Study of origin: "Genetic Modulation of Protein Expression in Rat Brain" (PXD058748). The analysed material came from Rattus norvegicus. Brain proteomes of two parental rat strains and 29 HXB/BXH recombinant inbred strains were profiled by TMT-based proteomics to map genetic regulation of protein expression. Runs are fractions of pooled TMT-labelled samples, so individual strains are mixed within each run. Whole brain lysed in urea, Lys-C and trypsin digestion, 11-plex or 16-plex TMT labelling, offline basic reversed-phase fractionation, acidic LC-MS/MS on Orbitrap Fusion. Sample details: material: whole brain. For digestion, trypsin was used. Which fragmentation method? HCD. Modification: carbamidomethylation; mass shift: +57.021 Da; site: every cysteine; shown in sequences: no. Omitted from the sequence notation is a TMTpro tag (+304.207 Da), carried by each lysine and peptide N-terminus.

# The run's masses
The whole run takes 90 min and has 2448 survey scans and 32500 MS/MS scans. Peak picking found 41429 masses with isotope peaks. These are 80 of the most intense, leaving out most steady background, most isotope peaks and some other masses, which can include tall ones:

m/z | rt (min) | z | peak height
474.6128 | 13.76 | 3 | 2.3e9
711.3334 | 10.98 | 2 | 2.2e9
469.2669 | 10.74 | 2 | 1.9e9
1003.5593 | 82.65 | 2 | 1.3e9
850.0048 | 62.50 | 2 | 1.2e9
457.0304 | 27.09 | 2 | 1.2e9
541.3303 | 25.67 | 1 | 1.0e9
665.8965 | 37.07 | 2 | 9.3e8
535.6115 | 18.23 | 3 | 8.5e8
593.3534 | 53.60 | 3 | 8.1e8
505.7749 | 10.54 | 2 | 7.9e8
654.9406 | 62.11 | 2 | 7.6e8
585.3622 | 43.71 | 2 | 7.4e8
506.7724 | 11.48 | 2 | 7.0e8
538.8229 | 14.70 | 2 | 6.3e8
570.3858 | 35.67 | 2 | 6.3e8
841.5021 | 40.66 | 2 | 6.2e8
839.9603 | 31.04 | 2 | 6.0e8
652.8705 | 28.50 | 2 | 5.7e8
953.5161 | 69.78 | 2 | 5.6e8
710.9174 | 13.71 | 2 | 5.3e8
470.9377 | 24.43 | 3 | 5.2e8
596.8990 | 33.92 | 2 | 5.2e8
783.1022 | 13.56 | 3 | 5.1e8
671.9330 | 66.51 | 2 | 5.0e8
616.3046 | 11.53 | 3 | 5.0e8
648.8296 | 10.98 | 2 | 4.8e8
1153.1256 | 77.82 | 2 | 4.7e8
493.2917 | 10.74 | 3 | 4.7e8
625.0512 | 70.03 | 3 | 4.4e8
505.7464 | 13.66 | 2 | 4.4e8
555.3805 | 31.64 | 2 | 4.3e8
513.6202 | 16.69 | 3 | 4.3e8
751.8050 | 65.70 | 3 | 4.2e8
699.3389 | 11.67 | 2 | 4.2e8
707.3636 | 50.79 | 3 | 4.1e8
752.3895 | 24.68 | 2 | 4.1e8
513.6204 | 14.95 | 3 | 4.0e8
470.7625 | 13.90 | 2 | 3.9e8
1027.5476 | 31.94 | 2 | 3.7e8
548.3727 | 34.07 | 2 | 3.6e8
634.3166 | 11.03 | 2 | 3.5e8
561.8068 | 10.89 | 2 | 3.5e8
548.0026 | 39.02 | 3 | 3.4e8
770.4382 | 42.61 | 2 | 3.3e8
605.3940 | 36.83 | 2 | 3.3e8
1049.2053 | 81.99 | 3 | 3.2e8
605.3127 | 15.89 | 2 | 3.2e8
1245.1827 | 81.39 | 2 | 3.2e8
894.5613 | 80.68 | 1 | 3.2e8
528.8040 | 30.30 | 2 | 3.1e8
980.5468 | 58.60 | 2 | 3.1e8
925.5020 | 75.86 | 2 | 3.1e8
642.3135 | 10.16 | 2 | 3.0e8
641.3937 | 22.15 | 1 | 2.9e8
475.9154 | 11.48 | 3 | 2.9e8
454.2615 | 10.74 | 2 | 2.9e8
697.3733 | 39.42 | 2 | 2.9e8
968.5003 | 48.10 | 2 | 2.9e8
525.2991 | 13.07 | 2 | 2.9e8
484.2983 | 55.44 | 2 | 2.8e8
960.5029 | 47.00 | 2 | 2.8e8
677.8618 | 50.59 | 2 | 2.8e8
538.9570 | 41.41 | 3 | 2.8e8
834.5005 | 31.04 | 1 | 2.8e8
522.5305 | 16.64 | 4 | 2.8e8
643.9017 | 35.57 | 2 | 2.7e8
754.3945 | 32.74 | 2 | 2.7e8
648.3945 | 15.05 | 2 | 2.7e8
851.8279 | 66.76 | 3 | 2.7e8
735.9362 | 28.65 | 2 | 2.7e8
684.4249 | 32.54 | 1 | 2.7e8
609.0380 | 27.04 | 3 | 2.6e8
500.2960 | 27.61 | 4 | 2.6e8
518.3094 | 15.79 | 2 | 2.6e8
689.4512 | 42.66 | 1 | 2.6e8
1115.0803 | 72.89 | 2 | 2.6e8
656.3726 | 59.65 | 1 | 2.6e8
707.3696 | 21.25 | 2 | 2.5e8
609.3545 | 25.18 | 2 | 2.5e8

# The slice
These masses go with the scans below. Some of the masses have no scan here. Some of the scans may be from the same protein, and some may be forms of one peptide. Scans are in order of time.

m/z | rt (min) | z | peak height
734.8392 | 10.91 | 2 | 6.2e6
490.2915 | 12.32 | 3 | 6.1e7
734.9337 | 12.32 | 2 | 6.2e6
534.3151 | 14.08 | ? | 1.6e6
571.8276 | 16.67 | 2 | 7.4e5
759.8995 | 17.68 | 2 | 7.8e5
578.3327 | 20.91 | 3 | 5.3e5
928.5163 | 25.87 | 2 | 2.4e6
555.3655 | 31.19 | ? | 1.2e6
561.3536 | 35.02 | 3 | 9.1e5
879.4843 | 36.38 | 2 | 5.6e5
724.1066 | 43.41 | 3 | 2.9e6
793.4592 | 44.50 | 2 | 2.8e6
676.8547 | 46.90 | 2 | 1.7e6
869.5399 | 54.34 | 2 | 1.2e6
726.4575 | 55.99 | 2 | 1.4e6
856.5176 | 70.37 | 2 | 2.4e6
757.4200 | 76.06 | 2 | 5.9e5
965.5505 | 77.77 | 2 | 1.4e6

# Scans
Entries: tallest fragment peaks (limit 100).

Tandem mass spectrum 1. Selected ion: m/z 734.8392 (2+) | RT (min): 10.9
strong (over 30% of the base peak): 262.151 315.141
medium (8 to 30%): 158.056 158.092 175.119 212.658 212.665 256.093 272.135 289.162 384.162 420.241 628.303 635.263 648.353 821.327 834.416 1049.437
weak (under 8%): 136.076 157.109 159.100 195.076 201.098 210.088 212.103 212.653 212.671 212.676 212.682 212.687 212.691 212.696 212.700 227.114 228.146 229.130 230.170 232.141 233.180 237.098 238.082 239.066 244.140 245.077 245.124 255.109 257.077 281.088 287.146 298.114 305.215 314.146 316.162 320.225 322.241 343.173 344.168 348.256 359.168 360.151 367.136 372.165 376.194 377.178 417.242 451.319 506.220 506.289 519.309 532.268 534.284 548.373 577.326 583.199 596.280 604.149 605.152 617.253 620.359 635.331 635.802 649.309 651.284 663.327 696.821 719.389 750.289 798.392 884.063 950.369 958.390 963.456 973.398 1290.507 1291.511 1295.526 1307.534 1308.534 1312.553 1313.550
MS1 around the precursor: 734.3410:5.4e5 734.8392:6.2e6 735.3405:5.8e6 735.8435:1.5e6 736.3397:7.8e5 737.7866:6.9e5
Top candidate: DVEADEEDSR
Confidence in the match: very high
Assigned peaks: 175.119 y1, 262.151 y2, 377.178 y3, 506.220 y4, 635.263 y5, 750.289 y6, 821.327 y7, 950.369 y8, 1049.437 y9, 420.241 b1, 519.309 b2, 648.353 b3, 719.389 b4, 834.416 b5, 963.456 b6, 157.109 y1-H2O, 158.092 y1-NH3, 244.140 y2-H2O, 245.124 y2-NH3, 359.168 y3-H2O, 360.151 y3-NH3, 617.253 y5-H2O, 367.136 y6-NH3++, 620.359 a3, 245.077 int DE, 305.215 cleaved tag

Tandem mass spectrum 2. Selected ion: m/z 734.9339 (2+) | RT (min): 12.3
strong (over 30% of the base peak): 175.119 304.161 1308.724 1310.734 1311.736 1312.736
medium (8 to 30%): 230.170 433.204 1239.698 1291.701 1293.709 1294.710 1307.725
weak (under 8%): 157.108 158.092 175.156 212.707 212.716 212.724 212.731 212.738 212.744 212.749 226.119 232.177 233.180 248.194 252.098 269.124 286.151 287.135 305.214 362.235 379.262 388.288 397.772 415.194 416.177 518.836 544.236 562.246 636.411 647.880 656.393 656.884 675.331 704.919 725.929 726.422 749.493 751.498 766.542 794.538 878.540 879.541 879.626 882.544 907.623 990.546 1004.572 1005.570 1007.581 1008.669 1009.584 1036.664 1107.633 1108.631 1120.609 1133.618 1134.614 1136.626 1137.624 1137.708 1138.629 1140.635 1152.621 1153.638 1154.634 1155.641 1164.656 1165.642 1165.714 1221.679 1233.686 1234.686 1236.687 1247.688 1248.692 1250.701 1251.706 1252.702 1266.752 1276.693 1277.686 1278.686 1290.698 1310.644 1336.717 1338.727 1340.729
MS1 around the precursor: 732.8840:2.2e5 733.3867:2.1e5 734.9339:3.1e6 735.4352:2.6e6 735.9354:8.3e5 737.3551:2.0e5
Top candidate: GKLEEER
Confidence in the match: very high
Assigned peaks: 175.119 y1, 304.161 y2, 433.204 y3, 562.246 y4, 675.331 y5, 1107.633 y6, 362.235 b1, 794.538 b2, 907.623 b3, 1036.664 b4, 518.836 b4++, 1165.714 b5, 647.880 b6++, 157.108 y1-H2O, 158.092 y1-NH3, 286.151 y2-H2O, 287.135 y2-NH3, 415.194 y3-H2O, 416.177 y3-NH3, 544.236 y4-H2O, 766.542 a2, 879.626 a3, 1008.669 a4, 1137.708 a5, 725.929 precursor-H2O++, 726.422 precursor-NH3++, 305.214 cleaved tag

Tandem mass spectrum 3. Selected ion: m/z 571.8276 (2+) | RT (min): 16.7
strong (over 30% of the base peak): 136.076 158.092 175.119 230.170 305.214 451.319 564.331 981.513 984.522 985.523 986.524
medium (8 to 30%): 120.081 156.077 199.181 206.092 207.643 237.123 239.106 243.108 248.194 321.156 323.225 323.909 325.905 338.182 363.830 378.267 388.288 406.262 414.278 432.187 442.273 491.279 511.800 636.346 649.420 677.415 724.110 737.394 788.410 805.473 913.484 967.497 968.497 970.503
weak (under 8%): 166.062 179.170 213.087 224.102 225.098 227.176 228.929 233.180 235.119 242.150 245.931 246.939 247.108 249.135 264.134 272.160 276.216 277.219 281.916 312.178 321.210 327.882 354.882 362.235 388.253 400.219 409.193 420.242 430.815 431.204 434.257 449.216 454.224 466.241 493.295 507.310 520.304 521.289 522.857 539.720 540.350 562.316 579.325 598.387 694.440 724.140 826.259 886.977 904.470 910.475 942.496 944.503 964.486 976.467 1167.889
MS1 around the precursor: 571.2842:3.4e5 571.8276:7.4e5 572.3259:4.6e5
Top candidate: TTGLQYR
Confidence in the match: very high
Assigned peaks: 175.119 y1, 338.182 y2, 466.241 y3, 579.325 y4, 636.346 y5, 737.394 y6, 406.262 b1, 507.310 b2, 564.331 b3, 677.415 b4, 805.473 b5, 158.092 y1-NH3, 321.156 y2-NH3, 449.216 y3-NH3, 378.267 a1, 649.420 a4, 272.160 int TGL, 400.219 int TGLQ, 136.076 immonium Y, 305.214 cleaved tag

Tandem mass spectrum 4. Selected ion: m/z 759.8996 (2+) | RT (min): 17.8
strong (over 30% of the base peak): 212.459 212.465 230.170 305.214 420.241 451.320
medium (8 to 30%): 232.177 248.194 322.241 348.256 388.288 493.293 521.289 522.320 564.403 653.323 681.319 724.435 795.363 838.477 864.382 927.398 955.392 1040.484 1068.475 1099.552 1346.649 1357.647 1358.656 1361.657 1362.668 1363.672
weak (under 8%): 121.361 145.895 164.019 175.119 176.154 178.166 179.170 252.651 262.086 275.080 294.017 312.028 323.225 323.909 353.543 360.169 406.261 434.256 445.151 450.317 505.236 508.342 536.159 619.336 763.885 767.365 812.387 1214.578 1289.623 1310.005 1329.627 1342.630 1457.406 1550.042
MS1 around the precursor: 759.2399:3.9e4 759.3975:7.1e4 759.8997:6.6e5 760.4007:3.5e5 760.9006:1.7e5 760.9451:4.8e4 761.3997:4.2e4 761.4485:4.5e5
Top candidate: DTCNCIK
Confidence in the match: very high
Assigned peaks: 451.320 y1, 564.403 y2, 724.435 y3, 838.477 y4, 1099.552 y6, 420.241 b1, 521.289 b2, 681.319 b3, 795.363 b4, 955.392 b5, 1068.475 b6, 493.293 a2, 653.323 a3, 767.365 a4, 927.398 a5, 1040.484 a6, 536.159 int TCNC, 305.214 cleaved tag

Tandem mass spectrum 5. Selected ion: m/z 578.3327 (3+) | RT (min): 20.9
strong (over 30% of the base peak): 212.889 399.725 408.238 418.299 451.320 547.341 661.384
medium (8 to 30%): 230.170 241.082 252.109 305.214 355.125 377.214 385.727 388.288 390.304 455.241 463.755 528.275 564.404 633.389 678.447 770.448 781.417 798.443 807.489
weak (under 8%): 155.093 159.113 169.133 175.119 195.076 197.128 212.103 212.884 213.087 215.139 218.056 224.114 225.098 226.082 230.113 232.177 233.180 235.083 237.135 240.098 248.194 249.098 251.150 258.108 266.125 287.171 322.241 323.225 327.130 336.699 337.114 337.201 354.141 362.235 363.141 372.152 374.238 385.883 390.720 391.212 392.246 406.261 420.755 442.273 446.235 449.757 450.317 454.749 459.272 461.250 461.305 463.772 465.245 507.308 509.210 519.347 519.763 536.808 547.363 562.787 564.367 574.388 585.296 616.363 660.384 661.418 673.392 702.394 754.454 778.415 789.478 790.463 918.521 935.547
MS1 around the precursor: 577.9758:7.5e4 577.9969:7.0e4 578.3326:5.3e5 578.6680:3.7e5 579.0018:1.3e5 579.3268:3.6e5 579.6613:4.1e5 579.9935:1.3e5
Top candidate: LENHQENLK
Confidence in the match: very high
Assigned peaks: 451.320 y1, 564.404 y2, 678.447 y3, 807.489 y4, 935.547 y5, 536.808 y6++, 418.299 b1, 547.341 b2, 661.384 b3, 798.443 b4, 399.725 b4++, 463.755 b5++, 528.275 b6++, 585.296 b7++, 661.418 y3-NH3, 789.478 y4-H2O, 790.463 y4-NH3, 918.521 y5-NH3, 459.272 y5-H2O++, 781.417 b4-NH3, 390.720 b4-H2O++, 391.212 b4-NH3++, 454.749 b5-H2O++, 455.241 b5-NH3++, 519.763 b6-NH3++, 390.304 a1, 519.347 a2, 633.389 a3, 770.448 a4, 224.114 int NH-CO, 230.113 int QE-CO, 240.098 int QE-H2O, 252.109 int NH, 258.108 int QE, 266.125 int HQ, 354.141 int QEN-H2O, 372.152 int QEN, 509.210 int ENHQ, 305.214 cleaved tag

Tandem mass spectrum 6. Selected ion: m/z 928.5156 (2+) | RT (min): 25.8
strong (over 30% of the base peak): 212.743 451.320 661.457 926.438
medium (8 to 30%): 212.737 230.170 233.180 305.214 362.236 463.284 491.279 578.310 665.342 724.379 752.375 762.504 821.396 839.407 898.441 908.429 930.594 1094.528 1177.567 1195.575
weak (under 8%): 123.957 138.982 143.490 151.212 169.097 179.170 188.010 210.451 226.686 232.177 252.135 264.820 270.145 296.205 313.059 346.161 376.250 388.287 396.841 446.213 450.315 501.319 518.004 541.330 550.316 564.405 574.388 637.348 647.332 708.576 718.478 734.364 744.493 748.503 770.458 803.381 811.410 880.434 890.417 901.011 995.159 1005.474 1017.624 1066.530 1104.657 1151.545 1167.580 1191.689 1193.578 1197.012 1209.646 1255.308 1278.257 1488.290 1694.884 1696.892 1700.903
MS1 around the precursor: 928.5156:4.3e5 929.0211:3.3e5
Top candidate: GESSSSSPATPIK
Confidence in the match: very high
Assigned peaks: 451.320 y1, 564.405 y2, 661.457 y3, 762.504 y4, 930.594 y6, 1017.624 y7, 1104.657 y8, 1191.689 y9, 362.236 b1, 491.279 b2, 578.310 b3, 665.342 b4, 752.375 b5, 839.407 b6, 926.438 b7, 1094.528 b9, 1195.575 b10, 744.493 y4-H2O, 647.332 b4-H2O, 734.364 b5-H2O, 821.396 b6-H2O, 908.429 b7-H2O, 1005.474 b8-H2O, 1177.567 b10-H2O, 463.284 a2, 550.316 a3, 637.348 a4, 724.379 a5, 811.410 a6, 898.441 a7, 1066.530 a9, 1167.580 a10, 169.097 int PA, 252.135 int PAT-H2O, 270.145 int PAT, 305.214 cleaved tag

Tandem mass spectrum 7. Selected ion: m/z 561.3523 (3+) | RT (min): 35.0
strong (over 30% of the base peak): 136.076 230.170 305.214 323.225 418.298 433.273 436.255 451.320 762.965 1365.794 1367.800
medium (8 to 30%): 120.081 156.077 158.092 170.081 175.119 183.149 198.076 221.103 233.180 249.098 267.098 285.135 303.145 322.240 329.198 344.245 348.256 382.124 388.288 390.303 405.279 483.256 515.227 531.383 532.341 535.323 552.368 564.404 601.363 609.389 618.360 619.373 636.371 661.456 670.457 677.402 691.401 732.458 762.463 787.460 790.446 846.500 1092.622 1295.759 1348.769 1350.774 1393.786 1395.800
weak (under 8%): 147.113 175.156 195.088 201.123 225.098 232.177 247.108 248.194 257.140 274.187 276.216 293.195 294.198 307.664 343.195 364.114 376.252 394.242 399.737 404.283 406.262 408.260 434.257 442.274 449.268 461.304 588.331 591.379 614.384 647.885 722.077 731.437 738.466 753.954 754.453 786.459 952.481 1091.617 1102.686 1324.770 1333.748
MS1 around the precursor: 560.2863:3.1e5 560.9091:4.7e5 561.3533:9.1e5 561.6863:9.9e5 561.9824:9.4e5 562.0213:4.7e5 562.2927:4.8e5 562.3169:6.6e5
Top candidate: LLRQESVTK
Confidence in the match: high
Assigned peaks: 451.320 y1, 552.368 y2, 738.466 y4, 434.257 y5++, 418.298 b1, 531.383 b2, 344.245 b3++, 670.457 b3-NH3, 390.303 a1, 305.214 cleaved tag

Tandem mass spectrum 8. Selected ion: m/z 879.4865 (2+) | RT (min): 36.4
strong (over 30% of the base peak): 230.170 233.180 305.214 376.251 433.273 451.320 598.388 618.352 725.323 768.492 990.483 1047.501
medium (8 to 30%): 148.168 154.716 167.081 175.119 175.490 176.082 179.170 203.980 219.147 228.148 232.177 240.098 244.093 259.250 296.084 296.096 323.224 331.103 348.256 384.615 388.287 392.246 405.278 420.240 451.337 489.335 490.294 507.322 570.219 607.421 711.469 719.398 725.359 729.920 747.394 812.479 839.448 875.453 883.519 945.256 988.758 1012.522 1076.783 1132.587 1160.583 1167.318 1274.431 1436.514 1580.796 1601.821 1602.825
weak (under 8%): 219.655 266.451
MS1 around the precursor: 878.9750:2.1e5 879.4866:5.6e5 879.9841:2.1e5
Top candidate: QGQEQDGIFK
Confidence in the match: very high
Assigned peaks: 451.320 y1, 598.388 y2, 711.469 y3, 768.492 y4, 883.519 y5, 433.273 b1, 490.294 b2, 618.352 b3, 747.394 b4, 875.453 b5, 990.483 b6, 1047.501 b7, 1160.583 b8, 405.278 a1, 719.398 a4, 1132.587 a8, 244.093 int QD, 305.214 cleaved tag

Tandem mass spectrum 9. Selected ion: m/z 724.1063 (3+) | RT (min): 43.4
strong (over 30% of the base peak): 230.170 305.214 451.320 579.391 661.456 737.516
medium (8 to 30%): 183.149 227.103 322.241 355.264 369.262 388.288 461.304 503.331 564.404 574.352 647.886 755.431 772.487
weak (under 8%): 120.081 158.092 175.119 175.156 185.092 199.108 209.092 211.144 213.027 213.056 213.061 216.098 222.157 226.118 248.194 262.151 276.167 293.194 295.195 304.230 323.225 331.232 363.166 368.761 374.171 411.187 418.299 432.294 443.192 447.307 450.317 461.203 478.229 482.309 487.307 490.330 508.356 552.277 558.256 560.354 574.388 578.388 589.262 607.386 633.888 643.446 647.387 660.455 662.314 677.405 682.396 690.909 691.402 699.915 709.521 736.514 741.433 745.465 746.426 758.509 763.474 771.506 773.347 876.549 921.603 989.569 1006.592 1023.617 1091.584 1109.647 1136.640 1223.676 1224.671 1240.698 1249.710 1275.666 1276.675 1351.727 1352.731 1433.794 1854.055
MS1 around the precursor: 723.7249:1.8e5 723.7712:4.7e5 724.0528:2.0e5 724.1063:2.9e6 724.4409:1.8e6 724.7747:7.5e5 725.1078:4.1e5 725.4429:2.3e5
Top candidate: KPSPEFSQPLK
Confidence in the match: very high
Assigned peaks: 451.320 y1, 564.404 y2, 661.456 y3, 331.232 y3++, 876.549 y5, 1023.617 y6, 1249.710 y8, 1433.794 y10, 737.516 b1, 369.262 b1++, 921.603 b3, 461.304 b3++, 574.352 b5++, 647.886 b6++, 691.402 b7++, 755.431 b8++, 643.446 y3-H2O, 771.506 y4-H2O, 772.487 y4-NH3, 1006.592 y6-NH3, 682.396 b7-H2O++, 746.426 b8-H2O++, 709.521 a1, 183.149 int PL-CO, 185.092 int PS, 199.108 int PE-CO, 209.092 int PE-H2O, 211.144 int PL, 216.098 int SQ, 226.118 int QP, 227.103 int PE, 363.166 int FSQ, 374.171 int PEF, 411.187 int PSPE, 461.203 int SPEF, 558.256 int PSPEF, 589.262 int PEFSQ, 120.081 immonium F, 305.214 cleaved tag

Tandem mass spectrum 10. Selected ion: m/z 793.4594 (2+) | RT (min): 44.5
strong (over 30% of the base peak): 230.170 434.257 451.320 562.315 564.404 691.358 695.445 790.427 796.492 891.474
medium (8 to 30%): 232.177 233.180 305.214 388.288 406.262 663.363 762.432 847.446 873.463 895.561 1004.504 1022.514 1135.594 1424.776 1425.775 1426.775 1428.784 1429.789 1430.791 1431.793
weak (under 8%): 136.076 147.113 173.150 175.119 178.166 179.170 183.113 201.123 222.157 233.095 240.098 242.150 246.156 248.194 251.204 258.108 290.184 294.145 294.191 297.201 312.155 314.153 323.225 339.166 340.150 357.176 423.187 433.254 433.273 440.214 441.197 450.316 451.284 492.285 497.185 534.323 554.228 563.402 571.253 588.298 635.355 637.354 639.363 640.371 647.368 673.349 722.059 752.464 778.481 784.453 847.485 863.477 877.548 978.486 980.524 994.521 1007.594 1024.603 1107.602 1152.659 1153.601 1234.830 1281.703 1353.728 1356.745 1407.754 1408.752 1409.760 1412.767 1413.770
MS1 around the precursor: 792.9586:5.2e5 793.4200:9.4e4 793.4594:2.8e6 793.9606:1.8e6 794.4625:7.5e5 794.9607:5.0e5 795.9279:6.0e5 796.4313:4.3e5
Top candidate: EQEVTMLK
Confidence in the match: very high
Assigned peaks: 451.320 y1, 564.404 y2, 695.445 y3, 796.492 y4, 895.561 y5, 1024.603 y6, 1152.659 y7, 434.257 b1, 562.315 b2, 691.358 b3, 790.427 b4, 891.474 b5, 1022.514 b6, 1135.594 b7, 778.481 y4-H2O, 877.548 y5-H2O, 673.349 b3-H2O, 873.463 b5-H2O, 1004.504 b6-H2O, 406.262 a1, 534.323 a2, 663.363 a3, 762.432 a4, 863.477 a5, 994.521 a6, 1107.602 a7, 784.453 precursor-H2O++, 183.113 int VT-H2O, 201.123 int VT, 233.095 int TM, 240.098 int QE-H2O, 258.108 int QE, 339.166 int QEV-H2O, 357.176 int QEV, 305.214 cleaved tag

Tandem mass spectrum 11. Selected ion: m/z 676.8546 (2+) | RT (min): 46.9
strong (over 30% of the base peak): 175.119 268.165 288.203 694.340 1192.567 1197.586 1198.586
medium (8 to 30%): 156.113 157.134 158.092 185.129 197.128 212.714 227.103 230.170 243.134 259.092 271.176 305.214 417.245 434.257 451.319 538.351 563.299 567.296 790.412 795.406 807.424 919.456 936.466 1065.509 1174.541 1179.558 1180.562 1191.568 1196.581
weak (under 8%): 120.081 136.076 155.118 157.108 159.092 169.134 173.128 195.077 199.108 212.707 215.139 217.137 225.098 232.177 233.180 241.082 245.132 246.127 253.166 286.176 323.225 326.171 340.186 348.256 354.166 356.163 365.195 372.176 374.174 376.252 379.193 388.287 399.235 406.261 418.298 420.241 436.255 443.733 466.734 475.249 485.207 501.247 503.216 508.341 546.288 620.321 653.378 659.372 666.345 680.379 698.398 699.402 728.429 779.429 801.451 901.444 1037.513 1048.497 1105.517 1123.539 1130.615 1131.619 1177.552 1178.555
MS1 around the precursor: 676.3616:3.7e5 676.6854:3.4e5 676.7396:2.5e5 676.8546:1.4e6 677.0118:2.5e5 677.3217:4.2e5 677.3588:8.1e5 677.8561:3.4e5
Top candidate: EEMLEEIR
Confidence in the match: very high
Assigned peaks: 175.119 y1, 288.203 y2, 417.245 y3, 546.288 y4, 659.372 y5, 790.412 y6, 919.456 y7, 434.257 b1, 563.299 b2, 694.340 b3, 807.424 b4, 936.466 b5, 1065.509 b6, 157.108 y1-H2O, 158.092 y1-NH3, 271.176 y2-NH3, 399.235 y3-H2O, 901.444 y7-H2O, 406.261 a1, 666.345 a3, 779.429 a4, 1037.513 a6, 215.139 int LE-CO, 217.137 int ML-CO, 241.082 int EE-H2O, 243.134 int LE, 245.132 int ML, 259.092 int EE, 354.166 int LEE-H2O, 356.163 int EML-H2O, 372.176 int LEE, 374.174 int EML, 503.216 int EMLE, 305.214 cleaved tag

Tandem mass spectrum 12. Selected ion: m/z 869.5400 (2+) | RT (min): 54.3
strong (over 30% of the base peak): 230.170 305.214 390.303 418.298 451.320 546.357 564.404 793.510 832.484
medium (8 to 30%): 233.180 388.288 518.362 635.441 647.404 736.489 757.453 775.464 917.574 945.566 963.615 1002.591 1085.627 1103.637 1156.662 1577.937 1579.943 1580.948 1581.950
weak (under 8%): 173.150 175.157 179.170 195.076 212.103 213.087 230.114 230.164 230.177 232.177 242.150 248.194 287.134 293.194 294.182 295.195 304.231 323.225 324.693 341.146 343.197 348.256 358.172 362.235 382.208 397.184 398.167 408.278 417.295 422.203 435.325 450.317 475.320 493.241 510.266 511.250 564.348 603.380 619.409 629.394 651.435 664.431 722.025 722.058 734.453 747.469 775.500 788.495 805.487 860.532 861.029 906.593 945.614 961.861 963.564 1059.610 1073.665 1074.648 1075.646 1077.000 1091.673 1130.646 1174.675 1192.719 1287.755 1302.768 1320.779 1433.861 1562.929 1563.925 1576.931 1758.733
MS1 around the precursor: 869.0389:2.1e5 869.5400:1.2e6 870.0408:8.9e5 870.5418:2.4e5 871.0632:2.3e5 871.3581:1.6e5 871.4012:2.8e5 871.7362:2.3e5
Top candidate: LQTQGLGTALK
Confidence in the match: very high
Assigned peaks: 451.320 y1, 564.404 y2, 635.441 y3, 736.489 y4, 793.510 y5, 906.593 y6, 963.615 y7, 1091.673 y8, 1192.719 y9, 1320.779 y10, 418.298 b1, 546.357 b2, 647.404 b3, 775.464 b4, 832.484 b5, 945.566 b6, 1002.591 b7, 1103.637 b8, 1174.675 b9, 1287.755 b10, 775.500 y5-H2O, 945.614 y7-H2O, 1073.665 y8-H2O, 1074.648 y8-NH3, 1302.768 y10-H2O, 629.394 b3-H2O, 757.453 b4-H2O, 1085.627 b8-H2O, 1156.662 b9-H2O, 390.303 a1, 518.362 a2, 619.409 a3, 747.469 a4, 917.574 a6, 1075.646 a8, 860.532 precursor-H2O++, 861.029 precursor-NH3++, 212.103 int QT-H2O, 230.114 int QT, 287.134 int TQG, 343.197 int LGTA, 358.172 int QTQ, 305.214 cleaved tag

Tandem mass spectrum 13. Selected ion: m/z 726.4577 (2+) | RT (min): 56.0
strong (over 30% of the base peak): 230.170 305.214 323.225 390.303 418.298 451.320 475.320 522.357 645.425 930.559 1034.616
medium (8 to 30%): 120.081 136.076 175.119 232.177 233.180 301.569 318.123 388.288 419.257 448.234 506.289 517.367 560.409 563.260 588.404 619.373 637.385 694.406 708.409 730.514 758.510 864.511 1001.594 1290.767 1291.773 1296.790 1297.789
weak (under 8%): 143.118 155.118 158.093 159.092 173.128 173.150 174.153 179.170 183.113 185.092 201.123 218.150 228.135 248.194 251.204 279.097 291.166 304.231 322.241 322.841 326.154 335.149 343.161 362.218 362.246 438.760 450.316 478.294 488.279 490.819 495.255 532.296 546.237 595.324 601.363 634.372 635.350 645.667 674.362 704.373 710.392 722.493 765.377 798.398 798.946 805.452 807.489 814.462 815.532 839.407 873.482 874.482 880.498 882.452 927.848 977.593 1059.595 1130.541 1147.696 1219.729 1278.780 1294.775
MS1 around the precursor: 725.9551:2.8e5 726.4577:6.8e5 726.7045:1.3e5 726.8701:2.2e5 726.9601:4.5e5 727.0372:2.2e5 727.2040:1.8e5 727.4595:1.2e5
Top candidate: LGIGLGGEK
Confidence in the match: low
Other contenders: LIGGLGGEK (very low)
The order of two neighbouring residues is in doubt.
Assigned peaks (first sequence): 451.320 y1, 637.385 y3, 694.406 y4, 807.489 y5, 864.511 y6, 977.593 y7, 1034.616 y8, 418.298 b1, 475.320 b2, 588.404 b3, 645.425 b4, 758.510 b5, 815.532 b6, 1001.594 b8, 619.373 y3-H2O, 390.303 a1, 560.409 a3, 730.514 a5, 228.135 int GIG, 305.214 cleaved tag

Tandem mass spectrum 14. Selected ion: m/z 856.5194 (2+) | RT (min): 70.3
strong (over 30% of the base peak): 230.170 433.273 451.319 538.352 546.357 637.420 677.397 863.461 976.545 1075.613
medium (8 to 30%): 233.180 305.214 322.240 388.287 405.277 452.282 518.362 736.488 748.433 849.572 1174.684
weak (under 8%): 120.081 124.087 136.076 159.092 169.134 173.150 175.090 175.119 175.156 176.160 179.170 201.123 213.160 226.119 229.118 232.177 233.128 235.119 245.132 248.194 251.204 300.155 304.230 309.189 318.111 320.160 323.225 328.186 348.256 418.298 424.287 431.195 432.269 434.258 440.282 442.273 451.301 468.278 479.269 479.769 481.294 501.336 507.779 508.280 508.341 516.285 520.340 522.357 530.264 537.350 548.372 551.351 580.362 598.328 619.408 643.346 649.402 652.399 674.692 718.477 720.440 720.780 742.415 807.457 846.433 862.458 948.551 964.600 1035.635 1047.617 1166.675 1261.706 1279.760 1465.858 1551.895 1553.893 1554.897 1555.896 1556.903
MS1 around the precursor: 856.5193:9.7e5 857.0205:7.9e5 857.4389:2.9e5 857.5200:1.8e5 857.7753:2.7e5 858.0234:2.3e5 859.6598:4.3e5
Top candidate: QLMADLVVSK
Confidence in the match: very high
Assigned peaks: 451.319 y1, 538.352 y2, 637.420 y3, 736.488 y4, 849.572 y5, 964.600 y6, 1035.635 y7, 1166.675 y8, 1279.760 y9, 433.273 b1, 546.357 b2, 677.397 b3, 748.433 b4, 863.461 b5, 976.545 b6, 1075.613 b7, 1174.684 b8, 1261.706 b9, 520.340 y2-H2O, 619.408 y3-H2O, 718.477 y4-H2O, 846.433 b5-NH3, 405.277 a1, 518.362 a2, 649.402 a3, 720.440 a4, 948.551 a6, 1047.617 a7, 201.123 int DL-CO, 213.160 int LV, 229.118 int DL, 245.132 int LM, 300.155 int ADL, 318.111 int MAD, 328.186 int DLV, 431.195 int LMAD, 305.214 cleaved tag

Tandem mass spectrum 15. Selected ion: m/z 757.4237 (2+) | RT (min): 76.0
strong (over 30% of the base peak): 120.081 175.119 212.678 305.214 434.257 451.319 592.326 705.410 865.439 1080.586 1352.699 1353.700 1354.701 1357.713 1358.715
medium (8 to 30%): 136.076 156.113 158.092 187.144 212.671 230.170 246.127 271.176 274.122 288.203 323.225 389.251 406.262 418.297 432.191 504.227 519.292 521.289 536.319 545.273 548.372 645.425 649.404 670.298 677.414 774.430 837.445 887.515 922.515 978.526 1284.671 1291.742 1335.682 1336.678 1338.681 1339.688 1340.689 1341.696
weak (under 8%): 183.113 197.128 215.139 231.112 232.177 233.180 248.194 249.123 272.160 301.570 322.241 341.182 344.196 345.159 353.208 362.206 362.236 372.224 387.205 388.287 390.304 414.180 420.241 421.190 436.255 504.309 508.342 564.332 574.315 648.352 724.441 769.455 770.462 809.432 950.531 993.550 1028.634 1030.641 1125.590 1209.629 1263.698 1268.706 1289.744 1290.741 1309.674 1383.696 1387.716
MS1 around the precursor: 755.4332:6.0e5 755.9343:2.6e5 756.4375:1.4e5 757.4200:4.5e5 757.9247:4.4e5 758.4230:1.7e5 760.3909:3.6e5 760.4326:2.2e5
Top candidate: ESALCLFTLR
Confidence in the match: very high
Assigned peaks: 175.119 y1, 288.203 y2, 389.251 y3, 536.319 y4, 649.404 y5, 809.432 y6, 922.515 y7, 993.550 y8, 1080.586 y9, 434.257 b1, 521.289 b2, 592.326 b3, 705.410 b4, 865.439 b5, 978.526 b6, 1125.590 b7, 158.092 y1-NH3, 271.176 y2-NH3, 372.224 y3-NH3, 519.292 y4-NH3, 574.315 b3-H2O, 406.262 a1, 564.332 a3, 677.414 a4, 837.445 a5, 950.531 a6, 272.160 int SAL, 344.196 int LFT-H2O, 345.159 int ALC, 362.206 int LFT, 387.205 int LCL, 421.190 int CLF, 432.191 int SALC, 120.081 immonium F, 305.214 cleaved tag

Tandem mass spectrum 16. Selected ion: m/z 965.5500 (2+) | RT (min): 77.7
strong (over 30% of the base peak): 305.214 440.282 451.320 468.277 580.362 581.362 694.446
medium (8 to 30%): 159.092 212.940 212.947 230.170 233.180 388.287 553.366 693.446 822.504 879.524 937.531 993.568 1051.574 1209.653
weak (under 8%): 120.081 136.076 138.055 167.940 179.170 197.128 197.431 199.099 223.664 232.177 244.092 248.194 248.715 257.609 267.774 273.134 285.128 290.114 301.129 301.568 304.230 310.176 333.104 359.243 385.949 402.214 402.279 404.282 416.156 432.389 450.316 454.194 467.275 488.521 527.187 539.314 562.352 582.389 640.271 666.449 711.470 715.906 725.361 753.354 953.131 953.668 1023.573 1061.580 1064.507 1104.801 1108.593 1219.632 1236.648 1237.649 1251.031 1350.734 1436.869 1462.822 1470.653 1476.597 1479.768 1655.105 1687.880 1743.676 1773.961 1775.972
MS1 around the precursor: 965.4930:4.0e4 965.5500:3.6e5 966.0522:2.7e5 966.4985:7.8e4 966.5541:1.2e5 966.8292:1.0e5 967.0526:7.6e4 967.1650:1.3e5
Top candidate: YLLQDNWLEK
Confidence in the match: very high
Assigned peaks: 451.320 y1, 580.362 y2, 693.446 y3, 879.524 y4, 993.568 y5, 1108.593 y6, 1236.648 y7, 1462.822 y9, 468.277 b1, 581.362 b2, 694.446 b3, 822.504 b4, 937.531 b5, 1051.574 b6, 1237.649 b7, 1350.734 b8, 1479.768 b9, 562.352 y2-H2O, 1219.632 b7-H2O, 440.282 a1, 553.366 a2, 666.449 a3, 1023.573 a6, 1209.653 a7, 244.092 int QD, 273.134 int NW-CO, 301.129 int NW, 416.156 int DNW, 136.076 immonium Y, 159.092 immonium W, 305.214 cleaved tag

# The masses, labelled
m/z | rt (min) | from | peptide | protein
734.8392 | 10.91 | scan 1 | DVEADEEDSR | Eif2s2
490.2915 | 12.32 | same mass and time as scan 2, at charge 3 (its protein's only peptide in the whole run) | GKLEEER | Gnb5 (or a close relative) (rests on one peptide)
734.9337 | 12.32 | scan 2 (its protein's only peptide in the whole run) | GKLEEER | Gnb5 (or a close relative) (rests on one peptide)
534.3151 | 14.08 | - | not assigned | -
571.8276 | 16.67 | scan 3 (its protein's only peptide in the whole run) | TTGLQYR | Daglb (rests on one peptide)
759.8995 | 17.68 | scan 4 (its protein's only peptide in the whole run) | DTCNCIK | Adcy2 (rests on one peptide)
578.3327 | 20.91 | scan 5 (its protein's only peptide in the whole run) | LENHQENLK | Lyar (rests on one peptide)
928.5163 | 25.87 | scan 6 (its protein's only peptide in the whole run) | GESSSSSPATPIK | Golga3 (rests on one peptide)
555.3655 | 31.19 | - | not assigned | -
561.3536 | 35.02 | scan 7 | LLRQESVTK | Cul5
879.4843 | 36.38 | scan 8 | QGQEQDGIFK | Nbas
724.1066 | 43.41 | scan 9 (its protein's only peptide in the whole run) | KPSPEFSQPLK | Tmx1 (rests on one peptide)
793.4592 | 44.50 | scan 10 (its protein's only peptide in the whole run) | EQEVTMLK | Myh11 (rests on one peptide)
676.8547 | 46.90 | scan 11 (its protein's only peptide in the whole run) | EEMLEEIR | Lrrfip1 (rests on one peptide)
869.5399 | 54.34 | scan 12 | LQTQGLGTALK | Ero1a
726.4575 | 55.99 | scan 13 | LGIGLGGEK (uncertain) | -
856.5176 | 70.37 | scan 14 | QLMADLVVSK | Syn3
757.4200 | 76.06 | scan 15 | ESALCLFTLR | Plxna1
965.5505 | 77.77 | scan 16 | YLLQDNWLEK | Ero1a

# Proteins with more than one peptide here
- Scans 12 and 16: 2 peptides of ERO1-like protein alpha (Ero1a, Q8R4A1). These scans cover residues 262-271 and 399-409 of its 464 residues.